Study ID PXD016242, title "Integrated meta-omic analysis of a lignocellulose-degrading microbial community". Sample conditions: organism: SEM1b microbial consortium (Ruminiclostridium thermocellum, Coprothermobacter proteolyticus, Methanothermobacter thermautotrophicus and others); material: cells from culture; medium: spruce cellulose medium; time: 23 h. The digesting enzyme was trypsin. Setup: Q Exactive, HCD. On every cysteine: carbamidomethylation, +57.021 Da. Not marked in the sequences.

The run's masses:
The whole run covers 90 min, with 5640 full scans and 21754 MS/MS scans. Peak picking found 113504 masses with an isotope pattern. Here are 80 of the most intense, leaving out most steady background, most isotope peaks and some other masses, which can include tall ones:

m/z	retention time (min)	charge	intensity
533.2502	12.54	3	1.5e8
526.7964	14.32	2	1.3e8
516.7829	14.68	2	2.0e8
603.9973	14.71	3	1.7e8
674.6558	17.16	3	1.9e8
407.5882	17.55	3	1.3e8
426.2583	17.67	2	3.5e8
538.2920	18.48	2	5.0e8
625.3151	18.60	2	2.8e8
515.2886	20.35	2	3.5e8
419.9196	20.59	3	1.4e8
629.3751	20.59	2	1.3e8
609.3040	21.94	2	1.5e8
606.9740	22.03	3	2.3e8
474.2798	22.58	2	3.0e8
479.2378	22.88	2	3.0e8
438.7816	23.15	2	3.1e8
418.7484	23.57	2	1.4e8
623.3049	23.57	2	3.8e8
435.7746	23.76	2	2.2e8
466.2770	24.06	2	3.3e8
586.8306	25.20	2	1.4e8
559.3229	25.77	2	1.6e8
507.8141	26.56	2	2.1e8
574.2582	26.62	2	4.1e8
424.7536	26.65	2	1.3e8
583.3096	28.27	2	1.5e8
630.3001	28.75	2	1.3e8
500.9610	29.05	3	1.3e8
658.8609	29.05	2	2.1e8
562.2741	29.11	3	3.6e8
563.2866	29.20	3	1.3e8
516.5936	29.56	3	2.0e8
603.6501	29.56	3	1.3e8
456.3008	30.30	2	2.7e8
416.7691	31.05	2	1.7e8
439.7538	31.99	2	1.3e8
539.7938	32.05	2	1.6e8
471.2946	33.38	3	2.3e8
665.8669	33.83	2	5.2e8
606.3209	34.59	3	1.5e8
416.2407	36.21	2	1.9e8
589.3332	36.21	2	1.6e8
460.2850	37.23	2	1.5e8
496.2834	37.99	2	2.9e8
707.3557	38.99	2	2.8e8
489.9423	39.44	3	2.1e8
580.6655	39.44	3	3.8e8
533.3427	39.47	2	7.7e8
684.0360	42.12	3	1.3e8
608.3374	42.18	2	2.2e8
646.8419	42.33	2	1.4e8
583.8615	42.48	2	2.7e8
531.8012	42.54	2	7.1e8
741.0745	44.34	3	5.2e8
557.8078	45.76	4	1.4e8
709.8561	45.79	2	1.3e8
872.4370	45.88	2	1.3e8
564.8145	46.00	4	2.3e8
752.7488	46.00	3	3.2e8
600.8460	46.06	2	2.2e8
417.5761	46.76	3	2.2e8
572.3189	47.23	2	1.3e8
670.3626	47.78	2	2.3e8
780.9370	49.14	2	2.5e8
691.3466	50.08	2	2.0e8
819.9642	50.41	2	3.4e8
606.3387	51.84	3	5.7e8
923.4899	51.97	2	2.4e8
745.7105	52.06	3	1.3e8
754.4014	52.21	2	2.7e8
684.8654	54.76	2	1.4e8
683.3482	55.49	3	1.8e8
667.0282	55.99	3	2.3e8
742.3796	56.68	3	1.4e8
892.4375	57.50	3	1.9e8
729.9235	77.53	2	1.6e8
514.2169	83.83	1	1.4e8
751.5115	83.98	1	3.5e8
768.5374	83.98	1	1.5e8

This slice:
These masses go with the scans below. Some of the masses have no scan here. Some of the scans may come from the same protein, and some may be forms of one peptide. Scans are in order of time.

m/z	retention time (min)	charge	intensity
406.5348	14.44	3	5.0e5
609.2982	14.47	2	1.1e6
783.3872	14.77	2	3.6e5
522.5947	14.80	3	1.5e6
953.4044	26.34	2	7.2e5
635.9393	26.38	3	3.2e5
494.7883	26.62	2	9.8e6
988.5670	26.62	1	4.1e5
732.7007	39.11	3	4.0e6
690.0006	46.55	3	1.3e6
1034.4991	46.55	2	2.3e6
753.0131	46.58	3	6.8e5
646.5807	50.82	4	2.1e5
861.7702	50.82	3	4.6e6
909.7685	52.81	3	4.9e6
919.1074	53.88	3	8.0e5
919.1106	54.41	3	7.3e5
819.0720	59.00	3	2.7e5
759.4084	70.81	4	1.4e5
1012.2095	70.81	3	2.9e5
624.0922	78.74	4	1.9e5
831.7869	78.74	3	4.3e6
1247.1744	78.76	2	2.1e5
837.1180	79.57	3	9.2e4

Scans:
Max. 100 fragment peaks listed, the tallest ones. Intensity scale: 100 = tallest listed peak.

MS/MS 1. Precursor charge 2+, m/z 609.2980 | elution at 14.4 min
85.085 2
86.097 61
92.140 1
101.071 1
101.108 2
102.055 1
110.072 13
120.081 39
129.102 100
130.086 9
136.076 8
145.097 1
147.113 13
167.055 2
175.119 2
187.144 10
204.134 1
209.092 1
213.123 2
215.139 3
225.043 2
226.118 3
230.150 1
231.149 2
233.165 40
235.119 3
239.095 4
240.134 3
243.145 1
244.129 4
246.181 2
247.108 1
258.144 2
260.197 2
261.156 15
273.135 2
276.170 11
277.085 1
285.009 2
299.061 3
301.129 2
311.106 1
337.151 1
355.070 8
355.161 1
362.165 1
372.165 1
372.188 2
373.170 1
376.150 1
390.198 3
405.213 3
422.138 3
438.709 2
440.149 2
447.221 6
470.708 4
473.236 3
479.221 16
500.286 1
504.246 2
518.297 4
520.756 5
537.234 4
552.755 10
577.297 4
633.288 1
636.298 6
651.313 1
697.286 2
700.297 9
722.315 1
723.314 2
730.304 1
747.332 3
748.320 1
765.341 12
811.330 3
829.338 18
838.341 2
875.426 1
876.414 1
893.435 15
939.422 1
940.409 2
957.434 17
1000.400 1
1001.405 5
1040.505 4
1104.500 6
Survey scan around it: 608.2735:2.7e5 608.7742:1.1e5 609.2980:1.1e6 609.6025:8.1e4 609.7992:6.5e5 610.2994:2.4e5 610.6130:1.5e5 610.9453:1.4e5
Hits:
* IFKEYM[Oxidation]ENK | 0.99
Assigned peaks:
y1-H2O: 129.102
immonium L/I: 86.097
a2: 233.165
immonium F: 120.081
y6: 829.338
b7: 957.434
b7++: 479.221
b2: 261.156
y7-CH4SO: 893.435
y1: 147.113
y6-CH4SO: 765.341
int FK: 276.170
y8++: 552.755
y1-NH3: 130.086
y5: 700.297
immonium Y: 136.076
y8: 1104.500
y5-CH4SO: 636.298
y8-CH4SO++: 520.756
y4: 537.234
y8-CH4SO: 1040.505
b4: 518.297
b7-NH3++: 470.708
precursor-CH4SO++: 577.297
y2-NH3: 244.129
y6-H2O: 811.330
int KE-H2O: 240.134
y4-CH4SO: 473.236
y3: 390.198
int FKE: 405.213
int EYM[Oxidation]-H2O: 422.138
y3-H2O: 372.188
b7-NH3: 940.409
immonium K: 101.108
int EYM[Oxidation]: 440.149
int KE: 258.144
b7-H2O: 939.422
int YM[Oxidation]: 311.106
int M[Oxidation]E: 277.085
b4-H2O: 500.286
int KE-CO: 230.150
immonium E: 102.055
y3-NH3: 373.170
y2-H2O: 243.145

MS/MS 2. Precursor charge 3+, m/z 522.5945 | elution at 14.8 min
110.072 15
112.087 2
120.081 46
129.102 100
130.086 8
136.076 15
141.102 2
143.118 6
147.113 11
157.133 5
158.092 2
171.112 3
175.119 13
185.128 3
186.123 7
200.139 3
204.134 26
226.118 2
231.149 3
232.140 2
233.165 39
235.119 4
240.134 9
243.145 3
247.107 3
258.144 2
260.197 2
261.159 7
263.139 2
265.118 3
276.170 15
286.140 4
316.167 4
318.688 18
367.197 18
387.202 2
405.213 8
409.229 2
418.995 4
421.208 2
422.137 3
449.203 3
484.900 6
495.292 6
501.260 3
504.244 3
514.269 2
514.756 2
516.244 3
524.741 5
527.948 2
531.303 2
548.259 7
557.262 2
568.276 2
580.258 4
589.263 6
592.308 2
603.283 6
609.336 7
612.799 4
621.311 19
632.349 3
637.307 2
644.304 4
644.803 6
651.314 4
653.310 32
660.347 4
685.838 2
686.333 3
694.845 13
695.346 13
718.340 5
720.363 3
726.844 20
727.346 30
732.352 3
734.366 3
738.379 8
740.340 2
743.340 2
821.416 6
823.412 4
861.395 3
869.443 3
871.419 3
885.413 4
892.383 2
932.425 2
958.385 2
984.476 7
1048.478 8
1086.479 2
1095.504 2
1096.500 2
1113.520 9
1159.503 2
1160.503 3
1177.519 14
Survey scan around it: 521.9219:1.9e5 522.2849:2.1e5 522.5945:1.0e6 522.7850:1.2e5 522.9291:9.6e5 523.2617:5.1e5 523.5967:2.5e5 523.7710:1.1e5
Compared with scan 1, this peptide measures about 348.18 Da heavier. Recurring here: that scan's b2 and y1. Shifted by that mass, divided by the ion's charge: that scan's y3 to 738.379 (y6 here), y4 to 885.413 (y7 here), y5 to 1048.478 (y8 here), y6 to 1177.519 (y9 here), y8++ to 726.844 (y11++ here).
Hits:
* IFKEYM[Oxidation]ENKYGK | 0.99
Assigned peaks:
y1-H2O: 129.102
immonium F: 120.081
a2: 233.165
y10++: 653.310
y11++ 13C: 727.346
y2: 204.134
y11++: 726.844
y10-CH4SO++: 621.311
y3: 367.197
int FK: 276.170
immonium Y: 136.076
y9: 1177.519
y11-CH4SO++ 13C: 695.346
y11-CH4SO++: 694.845
y1: 147.113
y9-CH4SO: 1113.520
int KE-H2O: 240.134
y8: 1048.478
y1-NH3: 130.086
int FKE: 405.213
y6: 738.379
b2: 261.159
b3-H2O++: 186.123
y5: 609.336
y8-CH4SO: 984.476
y11+++: 484.900
y9++: 589.263
y10-NH3++: 644.803
y7-CH4SO: 821.416
y4: 495.292
y8++: 524.741
y9-H2O++: 580.258
y10-H2O++: 644.304
y7: 885.413
int NK: 243.145
y9-H2O 13C: 1160.503
precursor-CH4SO+++: 501.260
y6-H2O: 720.363
int KEY: 421.208
y9-H2O: 1159.503
int FKEY: 568.276
y5-NH3: 592.308
int FKE-H2O: 387.202
int KE: 258.144
y9-CH4SO++: 557.262

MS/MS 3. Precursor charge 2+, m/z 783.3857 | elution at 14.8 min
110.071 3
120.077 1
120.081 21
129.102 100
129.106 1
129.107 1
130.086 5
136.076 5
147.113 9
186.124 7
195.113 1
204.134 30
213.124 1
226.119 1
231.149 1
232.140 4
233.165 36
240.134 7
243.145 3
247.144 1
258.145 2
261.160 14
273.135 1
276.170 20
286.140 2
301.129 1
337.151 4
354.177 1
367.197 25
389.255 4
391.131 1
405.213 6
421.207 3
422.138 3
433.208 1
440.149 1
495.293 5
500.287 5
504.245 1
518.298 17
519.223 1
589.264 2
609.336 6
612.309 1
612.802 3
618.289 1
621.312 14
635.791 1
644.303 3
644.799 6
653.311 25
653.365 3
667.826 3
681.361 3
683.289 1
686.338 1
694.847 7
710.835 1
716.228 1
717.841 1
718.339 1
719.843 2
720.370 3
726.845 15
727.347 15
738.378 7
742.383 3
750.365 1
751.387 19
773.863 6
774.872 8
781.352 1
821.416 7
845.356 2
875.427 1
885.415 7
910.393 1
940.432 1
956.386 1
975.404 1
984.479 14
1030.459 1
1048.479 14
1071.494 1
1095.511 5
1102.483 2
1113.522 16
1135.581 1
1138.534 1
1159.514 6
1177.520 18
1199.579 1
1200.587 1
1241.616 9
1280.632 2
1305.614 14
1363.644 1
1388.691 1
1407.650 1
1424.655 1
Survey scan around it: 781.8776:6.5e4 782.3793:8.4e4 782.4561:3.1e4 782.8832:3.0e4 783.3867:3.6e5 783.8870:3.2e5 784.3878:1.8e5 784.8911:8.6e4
Same neutral mass as scan 2, in a different charge state and at about the same time. The peaks in common include that scan's y5, y6, y7, y8, y9, y9++, y10++ and y11++.
Hits:
* IFKEYM[Oxidation]ENKYGK | 0.99
Assigned peaks:
y1-H2O: 129.102
a2: 233.165
y2: 204.134
y3: 367.197
y10++: 653.311
immonium F: 120.081
int FK: 276.170
precursor-CH4SO++: 751.387
y9: 1177.520
b4: 518.298
y9-CH4SO: 1113.522
y11++ 13C: 727.347
y11++: 726.845
y8: 1048.479
y10-CH4SO++: 621.312
y10: 1305.614
y8-CH4SO: 984.479
b2: 261.160
y10-CH4SO: 1241.616
y1: 147.113
precursor-NH3++: 774.872
y11-CH4SO++: 694.847
y6: 738.378
int KE-H2O: 240.134
y7: 885.415
y7-CH4SO: 821.416
y2-H2O: 186.124
y5: 609.336
y9-H2O: 1159.514
y10-NH3++: 644.799
int FKE: 405.213
y1-NH3: 130.086
immonium Y: 136.076
b4-H2O: 500.287
y4: 495.293
b3: 389.255
b5: 681.361
int EYM[Oxidation]-H2O: 422.138
int NK: 243.145
y6-H2O: 720.370
int KEY: 421.207
y10-H2O++: 644.303
a5: 653.365
int KE: 258.145
y9++: 589.264
y11-NH3++: 718.339
int EYM[Oxidation]: 440.149
y11-H2O++: 717.841
b9 13C: 1200.587
b9: 1199.579
y11-CH4SO: 1388.691
y8-H2O: 1030.459
b9-CH4SO: 1135.581
int M[Oxidation]ENK: 519.223
int M[Oxidation]EN: 391.131

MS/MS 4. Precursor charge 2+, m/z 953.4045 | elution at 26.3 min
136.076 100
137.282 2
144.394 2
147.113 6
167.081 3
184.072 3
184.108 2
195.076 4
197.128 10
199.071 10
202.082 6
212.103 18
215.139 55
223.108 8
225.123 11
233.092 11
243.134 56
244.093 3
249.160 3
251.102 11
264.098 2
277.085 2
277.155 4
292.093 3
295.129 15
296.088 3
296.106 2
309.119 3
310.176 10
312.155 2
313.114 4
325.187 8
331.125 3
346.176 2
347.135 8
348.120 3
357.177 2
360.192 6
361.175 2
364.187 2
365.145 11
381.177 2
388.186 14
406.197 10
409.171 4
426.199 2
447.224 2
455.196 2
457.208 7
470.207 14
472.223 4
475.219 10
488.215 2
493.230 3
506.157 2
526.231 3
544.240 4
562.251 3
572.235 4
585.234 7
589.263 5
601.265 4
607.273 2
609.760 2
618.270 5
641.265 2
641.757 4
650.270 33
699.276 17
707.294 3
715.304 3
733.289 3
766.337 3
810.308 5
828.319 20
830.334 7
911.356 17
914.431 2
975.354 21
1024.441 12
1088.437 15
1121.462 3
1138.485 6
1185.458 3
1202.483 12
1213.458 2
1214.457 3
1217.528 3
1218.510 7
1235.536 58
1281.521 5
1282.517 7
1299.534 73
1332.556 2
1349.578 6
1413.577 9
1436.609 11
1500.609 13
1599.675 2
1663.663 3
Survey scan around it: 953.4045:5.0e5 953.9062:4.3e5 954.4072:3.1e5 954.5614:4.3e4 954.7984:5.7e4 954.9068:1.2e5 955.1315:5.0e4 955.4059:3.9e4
Hits:
* ELYSNPNLM[Oxidation]ENDCYK | 0.99
Assigned peaks:
immonium Y: 136.076
y10: 1299.534
y10-CH4SO: 1235.536
b2: 243.134
a2: 215.139
y10++: 650.270
y7: 975.354
y6: 828.319
int NP: 212.103
y5: 699.276
y7-CH4SO: 911.356
y8: 1088.437
b3-H2O: 388.186
y3: 470.207
y12: 1500.609
y9: 1202.483
y8-CH4SO: 1024.441
int YS: 251.102
int YS-H2O: 233.092
b12: 1436.609
b2-H2O: 225.123
int YSN: 365.145
b3: 406.197
y2: 310.176
b4-H2O: 475.219
y11: 1413.577
int YSN-H2O: 347.135
int YS-CO: 223.108
int PNL: 325.187
y10-NH3: 1282.517
y4: 585.234
y9-CH4SO: 1138.485
y1: 147.113
y11-CH4SO: 1349.578
int SN: 202.082
y6-H2O: 810.308
y10-CH4SO++: 618.270
y10-H2O: 1281.521
b5-H2O: 589.263
int PNLM[Oxidation]: 472.223
int PNLM[Oxidation]E: 601.265
y10-NH3++: 641.757
int LY: 277.155
int LY-CO: 249.160
int EN: 244.093
int PNLM[Oxidation]EN: 715.304
b4: 493.230
y13: 1663.663
y9-NH3: 1185.458
int SN-H2O: 184.072
y11++: 707.294
y10-H2O++: 641.265
int NP-CO: 184.108
int M[Oxidation]END: 506.157
int LYS-H2O: 346.176
int LYS: 364.187
y13-CH4SO: 1599.675
b8-NH3: 914.431
b5: 607.273
int M[Oxidation]E: 277.085

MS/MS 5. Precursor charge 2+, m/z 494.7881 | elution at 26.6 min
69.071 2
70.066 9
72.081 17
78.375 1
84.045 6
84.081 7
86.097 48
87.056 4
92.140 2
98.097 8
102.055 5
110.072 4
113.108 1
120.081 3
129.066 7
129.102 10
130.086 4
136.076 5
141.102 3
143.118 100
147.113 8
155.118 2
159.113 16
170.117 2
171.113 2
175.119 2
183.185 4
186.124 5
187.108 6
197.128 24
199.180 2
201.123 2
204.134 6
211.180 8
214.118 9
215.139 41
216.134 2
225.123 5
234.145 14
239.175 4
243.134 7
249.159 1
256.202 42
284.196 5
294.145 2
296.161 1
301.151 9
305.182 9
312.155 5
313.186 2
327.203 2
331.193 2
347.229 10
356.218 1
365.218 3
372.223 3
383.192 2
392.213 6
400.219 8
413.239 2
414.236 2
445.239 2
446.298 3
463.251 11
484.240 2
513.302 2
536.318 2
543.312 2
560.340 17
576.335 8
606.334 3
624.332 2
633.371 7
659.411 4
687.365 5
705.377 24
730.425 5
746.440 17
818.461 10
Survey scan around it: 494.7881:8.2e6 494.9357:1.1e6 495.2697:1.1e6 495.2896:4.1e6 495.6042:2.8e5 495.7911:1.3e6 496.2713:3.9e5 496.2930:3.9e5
Hits:
* EISVNVISK | 0.99
Assigned peaks:
immonium L/I: 86.097
a2: 215.139
y5: 560.340
immonium V: 72.081
y7: 746.440
y2: 234.145
y1-H2O: 129.102
y3: 347.229
int SVN: 301.151
y1: 147.113
int SVNV: 400.219
immonium K-NH3: 84.081
b2: 243.134
immonium E-H2O: 84.045
b2-H2O: 225.123
b3-H2O: 312.155
a1: 102.055
immonium N: 87.056
y1-NH3: 130.086
y6: 659.411
y4: 446.298
int NVI: 327.203
b6-H2O: 624.332
int VNV: 313.186
y5-NH3: 543.312
y2-H2O: 216.134
int ISVN: 414.236

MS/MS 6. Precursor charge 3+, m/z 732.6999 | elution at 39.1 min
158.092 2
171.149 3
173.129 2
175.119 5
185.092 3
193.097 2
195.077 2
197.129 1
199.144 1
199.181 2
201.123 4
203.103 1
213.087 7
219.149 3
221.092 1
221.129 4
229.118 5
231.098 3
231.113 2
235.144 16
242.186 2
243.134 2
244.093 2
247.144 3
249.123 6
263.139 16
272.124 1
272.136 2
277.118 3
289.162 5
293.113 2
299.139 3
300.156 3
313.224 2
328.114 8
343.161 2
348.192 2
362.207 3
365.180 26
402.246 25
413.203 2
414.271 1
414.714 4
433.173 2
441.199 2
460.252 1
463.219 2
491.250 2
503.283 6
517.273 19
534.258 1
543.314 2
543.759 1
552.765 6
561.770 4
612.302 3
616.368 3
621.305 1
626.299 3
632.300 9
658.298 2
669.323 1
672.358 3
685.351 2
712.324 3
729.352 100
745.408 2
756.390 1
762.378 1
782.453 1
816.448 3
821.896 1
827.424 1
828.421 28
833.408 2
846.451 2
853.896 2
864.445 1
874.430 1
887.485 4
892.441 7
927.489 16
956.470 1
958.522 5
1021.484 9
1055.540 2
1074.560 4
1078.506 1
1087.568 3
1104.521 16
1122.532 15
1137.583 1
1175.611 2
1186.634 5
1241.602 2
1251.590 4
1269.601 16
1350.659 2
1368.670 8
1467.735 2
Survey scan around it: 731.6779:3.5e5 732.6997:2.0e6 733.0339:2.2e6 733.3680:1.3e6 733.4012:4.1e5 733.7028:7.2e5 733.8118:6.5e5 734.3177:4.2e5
Hits:
* KLATEEGYETFVVPDDIGGR | 0.99
Assigned peaks:
y7: 729.352
y8: 828.421
y7++: 365.180
y4: 402.246
y5: 517.273
y9: 927.489
b10-H2O: 1104.521
b11: 1269.601
b10: 1122.532
y6: 632.300
b9: 1021.484
b12: 1368.670
int PDD: 328.114
b8: 892.441
int PD: 213.087
int TF: 249.123
b10-H2O++: 552.765
y3: 289.162
y1: 175.119
int DI: 229.118
y10: 1074.560
b10++: 561.770
b11-H2O: 1251.590
int DI-CO: 201.123
y8++: 414.714
int TF-CO: 221.129
int FV-CO: 219.149
int FV: 247.144
b11-H2O++: 626.299
b6: 672.358
int PD-CO: 185.092
int VV-CO: 171.149
int TE: 231.098
y7-NH3: 712.324
b5: 543.314
b2: 242.186
y3-NH3: 272.136
b13: 1467.735
y1-NH3: 158.092
int TF-H2O: 231.113
b12-H2O: 1350.659
int GY-CO: 193.097
int TFV: 348.192
b3: 313.224
y11: 1175.611
int YE: 293.113
a11: 1241.602
int DIGG: 343.161
int PDDI: 441.199
int VV: 199.144
int VP: 197.129
a8: 864.445
int GY: 221.092
b8-H2O: 874.430
int TE-CO: 203.103
b4: 414.271

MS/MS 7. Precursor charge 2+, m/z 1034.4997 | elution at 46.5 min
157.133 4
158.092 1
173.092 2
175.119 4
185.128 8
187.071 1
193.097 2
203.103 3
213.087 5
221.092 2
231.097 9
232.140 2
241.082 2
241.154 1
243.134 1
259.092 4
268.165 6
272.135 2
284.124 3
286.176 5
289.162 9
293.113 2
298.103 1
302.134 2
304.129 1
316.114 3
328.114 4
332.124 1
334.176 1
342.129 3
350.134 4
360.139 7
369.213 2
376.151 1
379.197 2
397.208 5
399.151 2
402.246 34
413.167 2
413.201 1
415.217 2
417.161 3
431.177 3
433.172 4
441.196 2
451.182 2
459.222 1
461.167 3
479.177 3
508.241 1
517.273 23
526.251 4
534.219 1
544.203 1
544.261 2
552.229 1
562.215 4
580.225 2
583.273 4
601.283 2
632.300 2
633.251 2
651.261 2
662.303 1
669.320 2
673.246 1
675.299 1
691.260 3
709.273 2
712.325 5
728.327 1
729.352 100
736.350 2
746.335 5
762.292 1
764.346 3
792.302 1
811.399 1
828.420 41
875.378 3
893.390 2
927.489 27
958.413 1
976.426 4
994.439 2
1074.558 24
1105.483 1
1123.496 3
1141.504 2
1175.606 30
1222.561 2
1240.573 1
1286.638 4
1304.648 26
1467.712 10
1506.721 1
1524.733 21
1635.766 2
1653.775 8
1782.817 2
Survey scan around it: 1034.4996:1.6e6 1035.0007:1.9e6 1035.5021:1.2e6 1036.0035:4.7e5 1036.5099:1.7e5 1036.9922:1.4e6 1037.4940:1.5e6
Relative to scan 6, the neutral mass is about 128.09 Da lighter. Recurring here: that scan's y4, y5, y6, y7, y8, y9, y10 and y11. Moved by the same mass: that scan's b3 to 185.128 (b2 here), b4 to 286.176 (b3 here), b5 to 415.217 (b4 here), b6 to 544.261 (b5 here), b8 to 764.346 (b7 here).
Hits:
* LATEEGYETFVVPDDIGGR | 0.99
Assigned peaks:
y7: 729.352
y8: 828.420
y4: 402.246
y11: 1175.606
y9: 927.489
y12: 1304.648
y10: 1074.558
y5: 517.273
y14: 1524.733
y13: 1467.712
int TE: 231.097
y3: 289.162
y15: 1653.775
b2: 185.128
int TEE: 360.139
b3-H2O: 268.165
int PD: 213.087
b4-H2O: 397.208
b3: 286.176
b7-H2O: 746.335
y7-NH3: 712.325
b5-H2O: 526.251
y12-H2O: 1286.638
y1: 175.119
b6-H2O: 583.273
int EE: 259.092
int EGY: 350.134
int PDD: 328.114
b9-H2O: 976.426
a2: 157.133
int ATEE: 431.177
b8-H2O: 875.378
int TE-CO: 203.103
int EEG: 316.114
b7: 764.346
b10-H2O: 1123.496
int ATE-H2O: 284.124
int TEEG: 417.161
int EEGY: 479.177
int TEE-H2O: 342.129
int EE-H2O: 241.082
b8: 893.390
int GY-CO: 193.097
b4: 415.217
y6: 632.300
b9: 994.439
int AT: 173.092
b5: 544.261
y15-H2O: 1635.766
a7: 736.350
int YE: 293.113
int GYET: 451.182
int GY: 221.092
b6: 601.283
y3-NH3: 272.135
b11-H2O: 1222.561
y16: 1782.817
y2: 232.140
int ATE: 302.134
int PDDI: 441.196
b10: 1141.504
y14-H2O: 1506.721
int EG: 187.071
int EEG-H2O: 298.103
b11: 1240.573
y1-NH3: 158.092
int EGY-H2O: 332.124
y8-NH3: 811.399

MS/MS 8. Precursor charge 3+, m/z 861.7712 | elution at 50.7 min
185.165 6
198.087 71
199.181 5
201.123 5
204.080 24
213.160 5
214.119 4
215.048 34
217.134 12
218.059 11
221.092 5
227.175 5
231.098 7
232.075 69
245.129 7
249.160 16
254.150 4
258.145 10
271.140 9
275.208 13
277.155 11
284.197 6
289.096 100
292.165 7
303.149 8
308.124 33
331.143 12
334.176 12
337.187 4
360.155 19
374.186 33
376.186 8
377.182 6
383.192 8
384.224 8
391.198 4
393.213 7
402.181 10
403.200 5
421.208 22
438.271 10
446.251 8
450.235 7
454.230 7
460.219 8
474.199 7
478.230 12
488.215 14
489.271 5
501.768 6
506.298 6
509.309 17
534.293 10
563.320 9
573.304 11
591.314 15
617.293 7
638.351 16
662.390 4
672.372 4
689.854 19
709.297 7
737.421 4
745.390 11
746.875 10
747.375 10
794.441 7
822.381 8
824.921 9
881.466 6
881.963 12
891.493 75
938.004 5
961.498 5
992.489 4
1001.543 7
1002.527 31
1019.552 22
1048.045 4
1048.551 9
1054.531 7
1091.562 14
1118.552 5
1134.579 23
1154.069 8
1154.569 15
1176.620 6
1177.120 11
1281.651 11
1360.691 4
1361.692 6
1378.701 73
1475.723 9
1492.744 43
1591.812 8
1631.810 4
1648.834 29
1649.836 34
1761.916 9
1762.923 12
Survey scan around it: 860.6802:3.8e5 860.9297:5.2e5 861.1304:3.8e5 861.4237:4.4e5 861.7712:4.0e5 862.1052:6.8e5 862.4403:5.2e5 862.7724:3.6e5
Hits:
* ACGISGYLLGVNPFDQPGVEAYKK | 0.99
Assigned peaks:
b3: 289.096
y8: 891.493
y12: 1378.701
b2: 232.075
y13: 1492.744
y15 13C: 1649.836
a4: 374.186
int SGY: 308.124
y9-NH3: 1002.527
y15: 1648.834
a2: 204.080
y10: 1134.579
y9: 1019.552
int ISGY: 421.208
y12++: 689.854
int PFD: 360.155
y4: 509.309
int YL-CO: 249.160
y5: 638.351
int PFDQ: 488.215
b11: 1091.562
y2: 275.208
int PF-CO: 217.134
y16 13C: 1762.923
int GYL: 334.176
int CGI: 331.143
y16++ 13C: 881.963
int CG: 218.059
y22++ 13C: 1177.120
y11: 1281.651
int YL: 277.155
b4: 402.181
y13++ 13C: 747.375
y3: 438.271
int GIS: 258.145
y13++: 746.875
y15++: 824.921
int GVN: 271.140
y13-NH3: 1475.723
y19++ 13C: 1048.551
y16: 1761.916
int PGVE: 383.192
y14: 1591.812
int LGVN: 384.224
b8: 822.381
y8++: 446.251
int PGVEAY: 617.293
y7: 794.441
int PGVEA: 454.230
y9-H2O: 1001.543
int YK: 292.165
b7: 709.297
int NPFD: 474.199
int PF: 245.129
y16++: 881.466
int LLG: 284.197
y12-H2O 13C: 1361.692
y22++: 1176.620
y9-NH3++: 501.768
int LL: 227.175
y17++: 938.004
int GY: 221.092
int IS: 201.123
int LL-CO: 199.181
b10: 992.489
int VN: 214.119
int PGV: 254.150
y15-NH3: 1631.810
y19++: 1048.045
y6: 737.421
y12-H2O: 1360.691

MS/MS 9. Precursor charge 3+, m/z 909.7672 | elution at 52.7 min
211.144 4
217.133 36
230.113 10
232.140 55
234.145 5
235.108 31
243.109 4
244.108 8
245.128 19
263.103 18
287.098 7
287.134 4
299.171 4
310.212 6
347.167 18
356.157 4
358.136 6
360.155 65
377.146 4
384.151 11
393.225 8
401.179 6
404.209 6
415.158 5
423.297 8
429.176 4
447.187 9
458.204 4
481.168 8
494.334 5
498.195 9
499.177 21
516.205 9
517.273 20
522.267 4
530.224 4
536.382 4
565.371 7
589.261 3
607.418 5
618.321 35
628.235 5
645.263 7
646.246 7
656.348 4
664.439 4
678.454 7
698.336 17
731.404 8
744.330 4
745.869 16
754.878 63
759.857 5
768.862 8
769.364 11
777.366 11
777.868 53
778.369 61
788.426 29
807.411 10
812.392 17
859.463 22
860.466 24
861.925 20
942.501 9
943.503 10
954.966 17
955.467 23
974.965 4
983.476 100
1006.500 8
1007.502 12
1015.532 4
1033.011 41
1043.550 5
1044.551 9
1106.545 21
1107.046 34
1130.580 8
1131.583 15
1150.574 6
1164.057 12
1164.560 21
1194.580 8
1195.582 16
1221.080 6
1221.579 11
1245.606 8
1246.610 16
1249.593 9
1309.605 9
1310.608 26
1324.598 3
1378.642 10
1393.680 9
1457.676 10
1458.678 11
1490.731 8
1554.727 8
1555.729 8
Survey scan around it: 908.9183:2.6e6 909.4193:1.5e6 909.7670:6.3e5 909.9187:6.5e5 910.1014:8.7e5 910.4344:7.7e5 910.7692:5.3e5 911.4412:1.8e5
Hits:
* TGAGNDFVGWVDLPVNYDREEFAR | 0.99
Assigned peaks:
y16++: 983.476
y12++: 754.878
y17++: 1033.011
y18++ 13C: 1107.046
y15++ 13C: 955.467
y18++: 1106.545
b6-NH3: 499.177
y19++ 13C: 1164.560
y14++: 861.925
y11++: 698.336
y13++: 812.392
y15++: 954.966
y12-H2O++: 745.869
y19++: 1164.057
b5-NH3: 384.151
y20++ 13C: 1221.579
y6: 807.411
b3: 230.113
y11-NH3: 1378.642
y21++: 1249.593
b6: 516.205
b6-H2O: 498.195
y3: 393.225
y12-H2O: 1490.731
int GND: 287.098
b7-NH3: 646.246
b7-H2O: 645.263
int AGND: 358.136
y20++: 1221.080
int LPV: 310.212
b5: 401.179
y6++: 404.209
int DREE: 530.224
y4: 522.267
int AGN: 243.109
b4: 287.134
b8-H2O: 744.330
int NDF: 377.146
int GWVD: 458.204
y16-NH3++: 974.965
int PVNYD: 589.261

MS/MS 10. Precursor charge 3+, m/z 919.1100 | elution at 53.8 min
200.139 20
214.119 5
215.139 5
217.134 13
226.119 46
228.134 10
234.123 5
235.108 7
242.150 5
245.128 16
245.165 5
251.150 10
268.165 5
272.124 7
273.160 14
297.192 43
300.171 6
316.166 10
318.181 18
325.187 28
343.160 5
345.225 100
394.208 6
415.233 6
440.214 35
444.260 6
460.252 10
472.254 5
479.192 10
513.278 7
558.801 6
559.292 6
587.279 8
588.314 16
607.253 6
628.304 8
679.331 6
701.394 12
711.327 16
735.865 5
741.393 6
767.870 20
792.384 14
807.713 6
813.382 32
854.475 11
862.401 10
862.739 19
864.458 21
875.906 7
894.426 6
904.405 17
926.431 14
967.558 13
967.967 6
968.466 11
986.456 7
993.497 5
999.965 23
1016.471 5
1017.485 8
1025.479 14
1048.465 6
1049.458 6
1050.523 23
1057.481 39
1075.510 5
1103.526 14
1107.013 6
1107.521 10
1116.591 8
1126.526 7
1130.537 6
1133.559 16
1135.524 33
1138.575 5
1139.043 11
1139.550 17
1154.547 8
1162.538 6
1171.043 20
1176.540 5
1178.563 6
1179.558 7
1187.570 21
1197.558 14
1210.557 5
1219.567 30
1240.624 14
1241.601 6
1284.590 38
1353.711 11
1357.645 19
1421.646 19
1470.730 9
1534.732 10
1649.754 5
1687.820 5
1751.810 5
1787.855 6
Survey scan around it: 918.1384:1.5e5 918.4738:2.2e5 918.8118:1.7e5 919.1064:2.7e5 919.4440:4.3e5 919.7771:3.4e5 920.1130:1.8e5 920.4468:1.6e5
Hits:
* GIFPAGVDFTTDLHSM[Oxidation]GQ[Deamidated]YIQDGLR | 0.99
Assigned peaks:
y3: 345.225
int PAG: 226.119
y18++: 1057.481
y11: 1284.590
int PAGVD: 440.214
y20++: 1135.524
y22+++: 813.382
y22++: 1219.567
int PAGV: 325.187
y9: 1050.523
y17++: 999.965
y7: 864.458
y22-CH4SO++: 1187.570
y21++: 1171.043
y13++: 767.870
y12: 1421.646
y12-CH4SO: 1357.645
y23+++ 13C: 862.739
b3: 318.181
y21-CH4SO++ 13C: 1139.550
y10-CH4SO: 1133.559
int FP: 245.128
y5: 588.314
y12++: 711.327
y20-CH4SO++: 1103.526
y10: 1197.558
y16++: 926.431
y18-CH4SO++: 1025.479
int FP-CO: 217.134
y6: 701.394
y21-CH4SO++: 1139.043
y17-CH4SO++ 13C: 968.466
y23+++: 862.401
int LH: 251.150
y13: 1534.732
int FPA: 316.166
int AGV: 228.134
y19++ 13C: 1107.521
y4: 460.252
y13-CH4SO: 1470.730
int PAGVDF: 587.279
int GVD: 272.124
y20-H2O++: 1126.526
y15++: 875.906
y17-CH4SO++: 967.967
b3-H2O: 300.171
y16-CH4SO: 1787.855
y21-NH3++: 1162.538
b4: 415.233
y19++: 1107.013
y16-CH4SO++: 894.426
y18-H2O++: 1048.465
y12-CH4SO++: 679.331
y14: 1649.754
y8: 993.497
y22-H2O++: 1210.557
int AGVD: 343.160
int IQ: 242.150

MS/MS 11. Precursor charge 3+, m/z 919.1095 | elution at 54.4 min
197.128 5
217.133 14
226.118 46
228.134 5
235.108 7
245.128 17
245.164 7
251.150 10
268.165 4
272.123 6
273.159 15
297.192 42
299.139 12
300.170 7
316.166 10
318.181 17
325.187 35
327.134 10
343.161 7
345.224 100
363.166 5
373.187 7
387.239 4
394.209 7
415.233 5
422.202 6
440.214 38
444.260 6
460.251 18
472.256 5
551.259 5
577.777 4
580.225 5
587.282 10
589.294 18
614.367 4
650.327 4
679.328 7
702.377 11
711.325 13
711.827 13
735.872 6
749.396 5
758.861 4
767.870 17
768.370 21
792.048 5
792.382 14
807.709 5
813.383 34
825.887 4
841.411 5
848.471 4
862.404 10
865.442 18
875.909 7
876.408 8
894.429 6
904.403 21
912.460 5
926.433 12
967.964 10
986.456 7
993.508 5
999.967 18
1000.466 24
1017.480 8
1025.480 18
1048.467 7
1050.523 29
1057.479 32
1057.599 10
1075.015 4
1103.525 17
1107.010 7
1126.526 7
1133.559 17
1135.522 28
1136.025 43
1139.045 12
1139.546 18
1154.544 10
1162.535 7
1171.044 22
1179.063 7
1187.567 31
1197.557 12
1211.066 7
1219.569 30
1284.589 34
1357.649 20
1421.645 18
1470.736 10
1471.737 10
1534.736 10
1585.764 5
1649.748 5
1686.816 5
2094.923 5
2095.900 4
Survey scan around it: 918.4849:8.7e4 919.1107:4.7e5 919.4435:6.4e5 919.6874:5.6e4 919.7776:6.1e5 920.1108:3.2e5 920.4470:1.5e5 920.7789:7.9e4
The same precursor as scan 10. A modification may sit on another residue here, which would move the fragments between the two sites. Shared peaks include that scan's y17++, y18++, y19++, y20++, y21++, y22++, y22+++ and y23+++.
Hits:
* GIFPAGVDFTTDLHSM[Oxidation]GQYIQ[Deamidated]DGLR | 0.99
Assigned peaks:
y3: 345.224
int PAG: 226.118
y20++ 13C: 1136.025
int PAGVD: 440.214
int PAGV: 325.187
y22+++: 813.383
y11: 1284.589
y18++: 1057.479
y22-CH4SO++: 1187.567
y22++: 1219.569
y9: 1050.523
y20++: 1135.522
y17++ 13C: 1000.466
y21++: 1171.044
y13++ 13C: 768.370
y12-CH4SO: 1357.649
y21-CH4SO++ 13C: 1139.546
y4: 460.251
y12: 1421.645
y5: 589.294
y18-CH4SO++: 1025.480
y17++: 999.967
y7: 865.442
y10-CH4SO: 1133.559
y20-CH4SO++: 1103.525
y13++: 767.870
b3: 318.181
int FP: 245.128
int FP-CO: 217.133
y12++ 13C: 711.827
y12++: 711.325
y16++: 926.433
y10: 1197.557
y21-CH4SO++: 1139.045
y6: 702.377
y13-CH4SO 13C: 1471.737
int FPA: 316.166
y23+++: 862.404
y13: 1534.736
int LH: 251.150
y13-CH4SO: 1470.736
y17-CH4SO++: 967.964
int PAGVDF: 587.282
y15++ 13C: 876.408
y21-NH3++: 1162.535
y20-H2O++: 1126.526
b3-H2O: 300.170
y19++: 1107.010
int AGVD: 343.161
y15++: 875.909
int FPAG: 373.187
y18-H2O++: 1048.467
y12-CH4SO++: 679.328
y13-CH4SO++: 735.872
int GVD: 272.123
y16-CH4SO++: 894.429
y14-CH4SO: 1585.764
y15-CH4SO: 1686.816
y8: 993.508
b4: 415.233
y14: 1649.748
int AGV: 228.134
b20-H2O++: 1075.015
a4: 387.239
y13-H2O++: 758.861

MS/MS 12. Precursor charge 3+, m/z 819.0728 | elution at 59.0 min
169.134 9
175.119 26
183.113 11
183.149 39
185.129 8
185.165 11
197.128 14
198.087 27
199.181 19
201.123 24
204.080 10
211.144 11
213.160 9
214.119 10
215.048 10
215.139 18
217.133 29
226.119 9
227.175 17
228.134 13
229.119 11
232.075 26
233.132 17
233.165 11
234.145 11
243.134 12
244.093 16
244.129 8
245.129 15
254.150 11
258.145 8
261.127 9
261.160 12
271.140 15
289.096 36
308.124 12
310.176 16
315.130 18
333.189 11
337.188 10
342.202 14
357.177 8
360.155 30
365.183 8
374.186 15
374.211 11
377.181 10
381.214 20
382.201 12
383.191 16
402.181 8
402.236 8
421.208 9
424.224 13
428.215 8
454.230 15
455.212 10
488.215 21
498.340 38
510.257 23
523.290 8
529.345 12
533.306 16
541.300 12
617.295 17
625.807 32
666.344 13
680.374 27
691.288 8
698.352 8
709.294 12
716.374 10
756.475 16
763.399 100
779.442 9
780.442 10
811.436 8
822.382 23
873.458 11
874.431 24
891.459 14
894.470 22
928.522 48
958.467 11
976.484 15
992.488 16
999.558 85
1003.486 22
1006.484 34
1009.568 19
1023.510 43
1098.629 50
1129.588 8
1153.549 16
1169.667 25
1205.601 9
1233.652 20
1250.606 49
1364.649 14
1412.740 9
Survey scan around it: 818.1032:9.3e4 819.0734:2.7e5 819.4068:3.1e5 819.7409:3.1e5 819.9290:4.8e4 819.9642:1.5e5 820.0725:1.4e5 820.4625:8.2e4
Relative to scan 8, this peptide measures about 128.10 Da lighter. Shared peaks include that scan's b2, b3, b4, b7, b8 and b10. Moved by the same mass: that scan's y3 to 310.176 (y2 here), y4 to 381.214 (y3 here), y5 to 510.257 (y4 here), y7 to 666.344 (y6 here), y8 to 763.399 (y7 here).
Hits:
* ACGISGYLLGVNPFDQPGVEAYK | 0.99
Assigned peaks:
y7: 763.399
y11: 1250.606
b3: 289.096
y9: 1006.484
y11++: 625.807
int PFD: 360.155
b2: 232.075
y8-NH3: 874.431
y4: 510.257
b8: 822.382
int PFDQ: 488.215
y3: 381.214
y11-NH3++: 617.295
y2: 310.176
int PGVE: 383.191
y10: 1153.549
b10: 992.488
int PGVEA: 454.230
a4: 374.186
int GVN: 271.140
y12: 1364.649
y8: 891.459
y6: 666.344
int SGY: 308.124
y7++: 382.201
b7: 709.294
int PGV: 254.150
a2: 204.080
int ISGY: 421.208
b12: 1205.601
b7-H2O: 691.288
b4: 402.181
int GVEA: 357.177
int GIS: 258.145
Probable second peptide in the scan: LLDQAVAGDNIGALLR/2 at m/z 819.97, with y1 175.119, b2 227.175, b3 342.202, y5 529.345, b5 541.300, y7 756.475, y9 928.522, y10 999.558, y11 1098.629, y12 1169.667

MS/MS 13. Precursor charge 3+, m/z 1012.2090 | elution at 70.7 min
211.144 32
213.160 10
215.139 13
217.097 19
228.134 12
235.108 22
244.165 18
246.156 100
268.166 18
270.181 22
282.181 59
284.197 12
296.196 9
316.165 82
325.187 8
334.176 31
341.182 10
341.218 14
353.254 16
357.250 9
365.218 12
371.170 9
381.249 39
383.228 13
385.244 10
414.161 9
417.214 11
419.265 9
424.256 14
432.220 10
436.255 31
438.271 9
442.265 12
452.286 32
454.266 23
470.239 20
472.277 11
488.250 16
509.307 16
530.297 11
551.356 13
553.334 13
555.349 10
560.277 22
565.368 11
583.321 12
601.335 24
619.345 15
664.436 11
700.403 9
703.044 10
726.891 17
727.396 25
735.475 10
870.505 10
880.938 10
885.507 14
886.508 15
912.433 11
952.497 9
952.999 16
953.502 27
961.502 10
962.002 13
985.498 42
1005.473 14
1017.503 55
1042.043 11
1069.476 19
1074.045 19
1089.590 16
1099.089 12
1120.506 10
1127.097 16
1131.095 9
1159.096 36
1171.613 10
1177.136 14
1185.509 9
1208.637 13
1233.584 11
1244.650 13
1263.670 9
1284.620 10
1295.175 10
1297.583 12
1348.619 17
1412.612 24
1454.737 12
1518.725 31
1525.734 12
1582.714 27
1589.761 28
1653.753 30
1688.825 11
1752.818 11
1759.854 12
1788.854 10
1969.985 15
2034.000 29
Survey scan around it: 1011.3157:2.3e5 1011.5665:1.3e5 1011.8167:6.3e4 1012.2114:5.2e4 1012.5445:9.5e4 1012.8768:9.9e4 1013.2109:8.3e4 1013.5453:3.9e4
Hits:
* FSVLTAVGLLPIAVAGIDIDSM[Oxidation]M[Oxidation]KGAADAR | 0.99
Assigned peaks:
y2: 246.156
b3-H2O: 316.165
int PIA: 282.181
y20++: 1017.503
y20-CH4SO++: 985.498
int GLLP: 381.249
y23++: 1159.096
int PIAVA: 452.286
b3: 334.176
y15-CH4SO: 1518.725
y16: 1653.753
y20: 2034.000
y16-CH4SO: 1589.761
y15: 1582.714
y13: 1412.612
b6-H2O: 601.335
b2: 235.108
y6: 560.277
int VGL: 270.181
b2-H2O: 217.097
y10: 1069.476
y21++: 1074.045
y13-CH4SO: 1348.619
y23-CH4SO++: 1127.097
int PIAVAG: 509.307
b6: 619.345
y10-CH4SO: 1005.473
int AVGL: 341.218
y24++: 1208.637
int GLL: 284.197
y12: 1297.583
int AVG: 228.134
y18-CH4SO: 1759.854
y21-CH4SO++: 1042.043
y17: 1752.818
y18++: 912.433
b5-H2O: 530.297
y12-CH4SO: 1233.584
y17-CH4SO: 1688.825
int VLTA: 385.244
b9-H2O: 870.505
y4: 432.220
y11-CH4SO: 1120.506
b7-H2O: 700.403

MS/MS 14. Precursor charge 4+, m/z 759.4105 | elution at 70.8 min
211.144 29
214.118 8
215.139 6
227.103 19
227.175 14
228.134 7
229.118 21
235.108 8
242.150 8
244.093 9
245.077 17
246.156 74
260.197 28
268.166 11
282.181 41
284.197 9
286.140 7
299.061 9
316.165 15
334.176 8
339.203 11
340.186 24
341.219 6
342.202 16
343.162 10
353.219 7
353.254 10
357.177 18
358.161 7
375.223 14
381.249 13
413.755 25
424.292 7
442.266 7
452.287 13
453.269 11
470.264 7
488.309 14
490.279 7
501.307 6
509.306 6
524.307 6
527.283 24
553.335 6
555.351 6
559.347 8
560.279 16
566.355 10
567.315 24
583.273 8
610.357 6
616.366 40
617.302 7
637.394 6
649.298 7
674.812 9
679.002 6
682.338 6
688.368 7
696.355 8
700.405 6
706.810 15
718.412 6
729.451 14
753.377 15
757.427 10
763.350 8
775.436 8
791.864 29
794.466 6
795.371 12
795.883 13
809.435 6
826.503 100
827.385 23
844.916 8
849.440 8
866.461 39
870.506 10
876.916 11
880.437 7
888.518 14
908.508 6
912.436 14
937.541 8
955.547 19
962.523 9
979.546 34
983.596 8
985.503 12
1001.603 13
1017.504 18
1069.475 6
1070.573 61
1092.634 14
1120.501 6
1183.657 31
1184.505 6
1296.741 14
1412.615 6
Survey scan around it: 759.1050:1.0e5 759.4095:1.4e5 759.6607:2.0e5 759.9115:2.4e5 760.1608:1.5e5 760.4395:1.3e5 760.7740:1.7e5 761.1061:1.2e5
The same neutral mass as scan 13, at another charge and at about the same time. Shared peaks include scan 13's b2, b3, y2, y6, y10, y13, y18++ and y20++.
Hits:
* FSVLTAVGLLPIAVAGIDIDSM[Oxidation]M[Oxidation]KGAADAR | 0.90
Assigned peaks:
y2: 246.156
int PIA: 282.181
y15++: 791.864
y16++: 827.385
y20++: 1017.504
int AGID: 357.177
int IDI: 342.202
y6: 560.279
b3-H2O: 316.165
y13++: 706.810
b9: 888.518
y18++: 912.436
int GLLP: 381.249
b10: 1001.603
int PIAVA: 452.287
y20-CH4SO++: 985.503
y17++: 876.916
b9-H2O: 870.506
b8-H2O: 757.427
y13-CH4SO++: 674.812
b3: 334.176
b8: 775.436
b2: 235.108
y17-CH4SO++: 844.916
b10-H2O: 983.596
int AVA: 242.150
y14++: 763.350
int AVG: 228.134
y12++: 649.298
int GID: 286.140
y18-CH4SO++: 880.437
y7: 688.368
y12-CH4SO++: 617.302
b7-H2O: 700.405
y11-CH4SO: 1120.501
b7: 718.412
int PIAVAG: 509.306
y11: 1184.505
int AVGL: 341.219
y13: 1412.615
y10: 1069.475
Probable second peptide in the scan: AIVNEPEILLLDEPLGALDLK/3 at m/z 759.10, with y2 260.197, b3 284.197, y3 375.223, y4 488.309, b5 527.283, y5 559.347, y6 616.366, y7 729.451, b7 753.377, y8 826.503, b8 866.461, y9 955.547, b9 979.546, y10 1070.573, b10 1092.634, y11 1183.657, y12 1296.741

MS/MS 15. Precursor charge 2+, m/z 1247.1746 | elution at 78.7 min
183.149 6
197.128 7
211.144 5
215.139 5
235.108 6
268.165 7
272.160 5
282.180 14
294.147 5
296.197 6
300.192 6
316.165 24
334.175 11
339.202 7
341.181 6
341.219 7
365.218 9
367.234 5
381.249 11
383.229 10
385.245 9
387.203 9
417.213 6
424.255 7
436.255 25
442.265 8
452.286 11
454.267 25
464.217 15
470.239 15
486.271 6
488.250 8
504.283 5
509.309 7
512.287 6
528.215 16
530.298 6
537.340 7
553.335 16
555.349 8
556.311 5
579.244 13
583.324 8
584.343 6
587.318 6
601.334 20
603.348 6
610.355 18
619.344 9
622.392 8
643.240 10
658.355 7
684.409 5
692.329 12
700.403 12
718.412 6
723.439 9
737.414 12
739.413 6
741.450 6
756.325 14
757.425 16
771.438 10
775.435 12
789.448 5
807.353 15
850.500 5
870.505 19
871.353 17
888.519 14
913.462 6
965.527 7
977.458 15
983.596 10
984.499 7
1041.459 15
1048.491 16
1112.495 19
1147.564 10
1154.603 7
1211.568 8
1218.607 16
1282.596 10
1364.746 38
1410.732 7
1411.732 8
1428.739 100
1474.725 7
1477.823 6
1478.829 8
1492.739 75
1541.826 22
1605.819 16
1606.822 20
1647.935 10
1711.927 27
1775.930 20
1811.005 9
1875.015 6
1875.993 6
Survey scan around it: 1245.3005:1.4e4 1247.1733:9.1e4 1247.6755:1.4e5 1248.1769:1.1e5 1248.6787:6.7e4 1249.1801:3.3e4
Against scan 13, this peptide measures about 541.27 Da lighter. Recurring here: that scan's b2, b3 and b6. Moved by the same mass: that scan's y10 to 528.215 (y4 here), y12 to 756.325 (y6 here), y13 to 871.353 (y7 here), y15 to 1041.459 (y9 here), y16 to 1112.495 (y10 here).
Hits:
* FSVLTAVGLLPIAVAGIDIDSM[Oxidation]M[Oxidation]K | 0.99
Assigned peaks:
y14-CH4SO: 1428.739
y14: 1492.739
y17-CH4SO: 1711.927
b3-H2O: 316.165
y15-CH4SO: 1541.826
y17: 1775.930
b6-H2O: 601.334
y15 13C: 1606.822
y10: 1112.495
b9-H2O: 870.505
y7: 871.353
y10-CH4SO: 1048.491
y4: 528.215
b8-H2O: 757.425
y12-CH4SO: 1218.607
y15: 1605.819
y9-CH4SO: 977.458
y9: 1041.459
y7-CH4SO: 807.353
y4-CH4SO: 464.217
y6: 756.325
int PIA: 282.180
b9: 888.519
y5-CH4SO: 579.244
y6-CH4SO: 692.329
b8: 775.435
b7-H2O: 700.403
int GLLP: 381.249
int PIAVA: 452.286
b3: 334.175
y12: 1282.596
y5: 643.240
y11-CH4SO: 1147.564
b10-H2O: 983.596
int VLTA: 385.245
b6: 619.344
y18-CH4SO: 1811.005
y11: 1211.568
y14-H2O: 1474.725
int PIAVAG: 509.309
int AVGL: 341.219
b2: 235.108
b7: 718.412
int SVL: 300.192
b5-H2O: 530.298
int TAV: 272.160
y2: 294.147

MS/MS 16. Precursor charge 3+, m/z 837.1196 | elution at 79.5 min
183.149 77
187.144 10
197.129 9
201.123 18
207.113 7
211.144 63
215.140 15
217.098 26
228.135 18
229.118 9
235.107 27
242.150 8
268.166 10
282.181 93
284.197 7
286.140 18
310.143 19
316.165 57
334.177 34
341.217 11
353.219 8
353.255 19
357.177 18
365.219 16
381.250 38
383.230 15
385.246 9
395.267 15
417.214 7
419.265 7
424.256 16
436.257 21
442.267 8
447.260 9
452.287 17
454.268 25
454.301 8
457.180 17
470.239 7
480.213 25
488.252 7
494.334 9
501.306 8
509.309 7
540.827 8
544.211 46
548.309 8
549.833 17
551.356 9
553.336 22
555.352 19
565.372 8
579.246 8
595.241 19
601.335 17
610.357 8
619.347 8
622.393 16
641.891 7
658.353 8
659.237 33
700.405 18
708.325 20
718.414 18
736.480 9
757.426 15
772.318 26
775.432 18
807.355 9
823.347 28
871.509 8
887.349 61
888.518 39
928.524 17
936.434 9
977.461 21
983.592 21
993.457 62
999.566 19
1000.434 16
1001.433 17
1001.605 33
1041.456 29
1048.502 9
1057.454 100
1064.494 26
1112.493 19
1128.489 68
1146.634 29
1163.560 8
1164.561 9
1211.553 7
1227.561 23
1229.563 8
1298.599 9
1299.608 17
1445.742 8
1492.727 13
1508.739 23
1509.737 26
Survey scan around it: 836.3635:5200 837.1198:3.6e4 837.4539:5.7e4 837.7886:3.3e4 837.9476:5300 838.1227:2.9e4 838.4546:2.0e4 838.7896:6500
Relative to scan 15, the neutral mass is about 16.00 Da heavier. Shared peaks include scan 15's b2, b3, b6, b7, b8 and b9. Shifted by that mass: that scan's y2 to 310.143, y4 to 544.211, y5 to 659.237, y6 to 772.318, y7 to 887.349.
Hits:
* FSVLTAVGLLPIAVAGIDIDSM[Oxidation]M[Dioxidation]K | 0.90
Assigned peaks:
y9: 1057.454
int PIA: 282.181
y10: 1128.489
y9-CH4SO: 993.457
y7: 887.349
b3-H2O: 316.165
y4: 544.211
b9: 888.518
int GLLP: 381.250
b3: 334.177
y5: 659.237
b10: 1001.605
y7-CH4SO: 823.347
b2: 235.107
y6: 772.318
y10-CH4SO: 1064.494
y14 13C: 1509.737
b2-H2O: 217.098
y4-CH4SO: 480.213
y11: 1227.561
y14: 1508.739
b10-H2O: 983.592
y6-CH4SO: 708.325
y2: 310.143
y5-CH4SO: 595.241
b7: 718.414
b7-H2O: 700.405
int GID: 286.140
b8: 775.432
int AVG: 228.135
int AGID: 357.177
b6-H2O: 601.335
y8 13C: 1001.433
int PIAVA: 452.287
y3: 457.180
y8: 1000.434
b8-H2O: 757.426
int LPIA: 395.267
int AVGL: 341.217
int VLTA: 385.246
y12: 1298.599
y8-CH4SO: 936.434
y11-CH4SO 13C: 1164.561
b4: 447.260
b5: 548.309
int AVA: 242.150
y11-CH4SO: 1163.560
b6: 619.347
int GLL: 284.197
int PIAVAG: 509.309
a2: 207.113
a4: 419.265

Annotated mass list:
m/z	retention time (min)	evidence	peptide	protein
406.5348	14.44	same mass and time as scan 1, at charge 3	IFKEYM[Oxidation]ENK	pgi
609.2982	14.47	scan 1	IFKEYM[Oxidation]ENK	pgi
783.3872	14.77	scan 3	IFKEYM[Oxidation]ENKYGK	pgi
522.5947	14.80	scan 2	IFKEYM[Oxidation]ENKYGK	pgi
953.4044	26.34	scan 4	ELYSNPNLM[Oxidation]ENDCYK	pgi
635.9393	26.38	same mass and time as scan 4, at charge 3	ELYSNPNLM[Oxidation]ENDCYK	pgi
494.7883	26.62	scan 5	EISVNVISK	pgi
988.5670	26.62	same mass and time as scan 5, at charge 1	EISVNVISK	pgi
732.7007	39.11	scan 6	KLATEEGYETFVVPDDIGGR	pgi
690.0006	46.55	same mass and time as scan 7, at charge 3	LATEEGYETFVVPDDIGGR	pgi
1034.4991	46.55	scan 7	LATEEGYETFVVPDDIGGR	pgi
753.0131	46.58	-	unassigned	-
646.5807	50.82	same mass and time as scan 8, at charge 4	ACGISGYLLGVNPFDQPGVEAYKK	pgi
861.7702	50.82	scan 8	ACGISGYLLGVNPFDQPGVEAYKK	pgi
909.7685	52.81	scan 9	TGAGNDFVGWVDLPVNYDREEFAR	pgi
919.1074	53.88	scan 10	GIFPAGVDFTTDLHSM[Oxidation]GQ[Deamidated]YIQDGLR	pgi
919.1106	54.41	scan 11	GIFPAGVDFTTDLHSM[Oxidation]GQYIQ[Deamidated]DGLR	pgi
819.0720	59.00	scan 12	ACGISGYLLGVNPFDQPGVEAYK	pgi
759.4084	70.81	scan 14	FSVLTAVGLLPIAVAGIDIDSM[Oxidation]M[Oxidation]KGAADAR	pgi
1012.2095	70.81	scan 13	FSVLTAVGLLPIAVAGIDIDSM[Oxidation]M[Oxidation]KGAADAR	pgi
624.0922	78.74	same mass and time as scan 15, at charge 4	FSVLTAVGLLPIAVAGIDIDSM[Oxidation]M[Oxidation]K	pgi
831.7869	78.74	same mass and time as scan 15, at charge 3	FSVLTAVGLLPIAVAGIDIDSM[Oxidation]M[Oxidation]K	pgi
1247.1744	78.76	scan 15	FSVLTAVGLLPIAVAGIDIDSM[Oxidation]M[Oxidation]K	pgi
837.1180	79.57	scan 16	FSVLTAVGLLPIAVAGIDIDSM[Oxidation]M[Dioxidation]K	pgi

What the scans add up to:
- Scans 1, 2, 3, 4, 5, 6, 7, 8, 9, 10, 11, 12, 13, 14, 15 and 16: 12 peptides of Glucose-6-phosphate isomerase (pgi, A3DBX9, Acetivibrio thermocellus). These scans cover residues 38-61, 136-144, 157-168, 188-252, 298-322 and 403-426 of its 448 residues.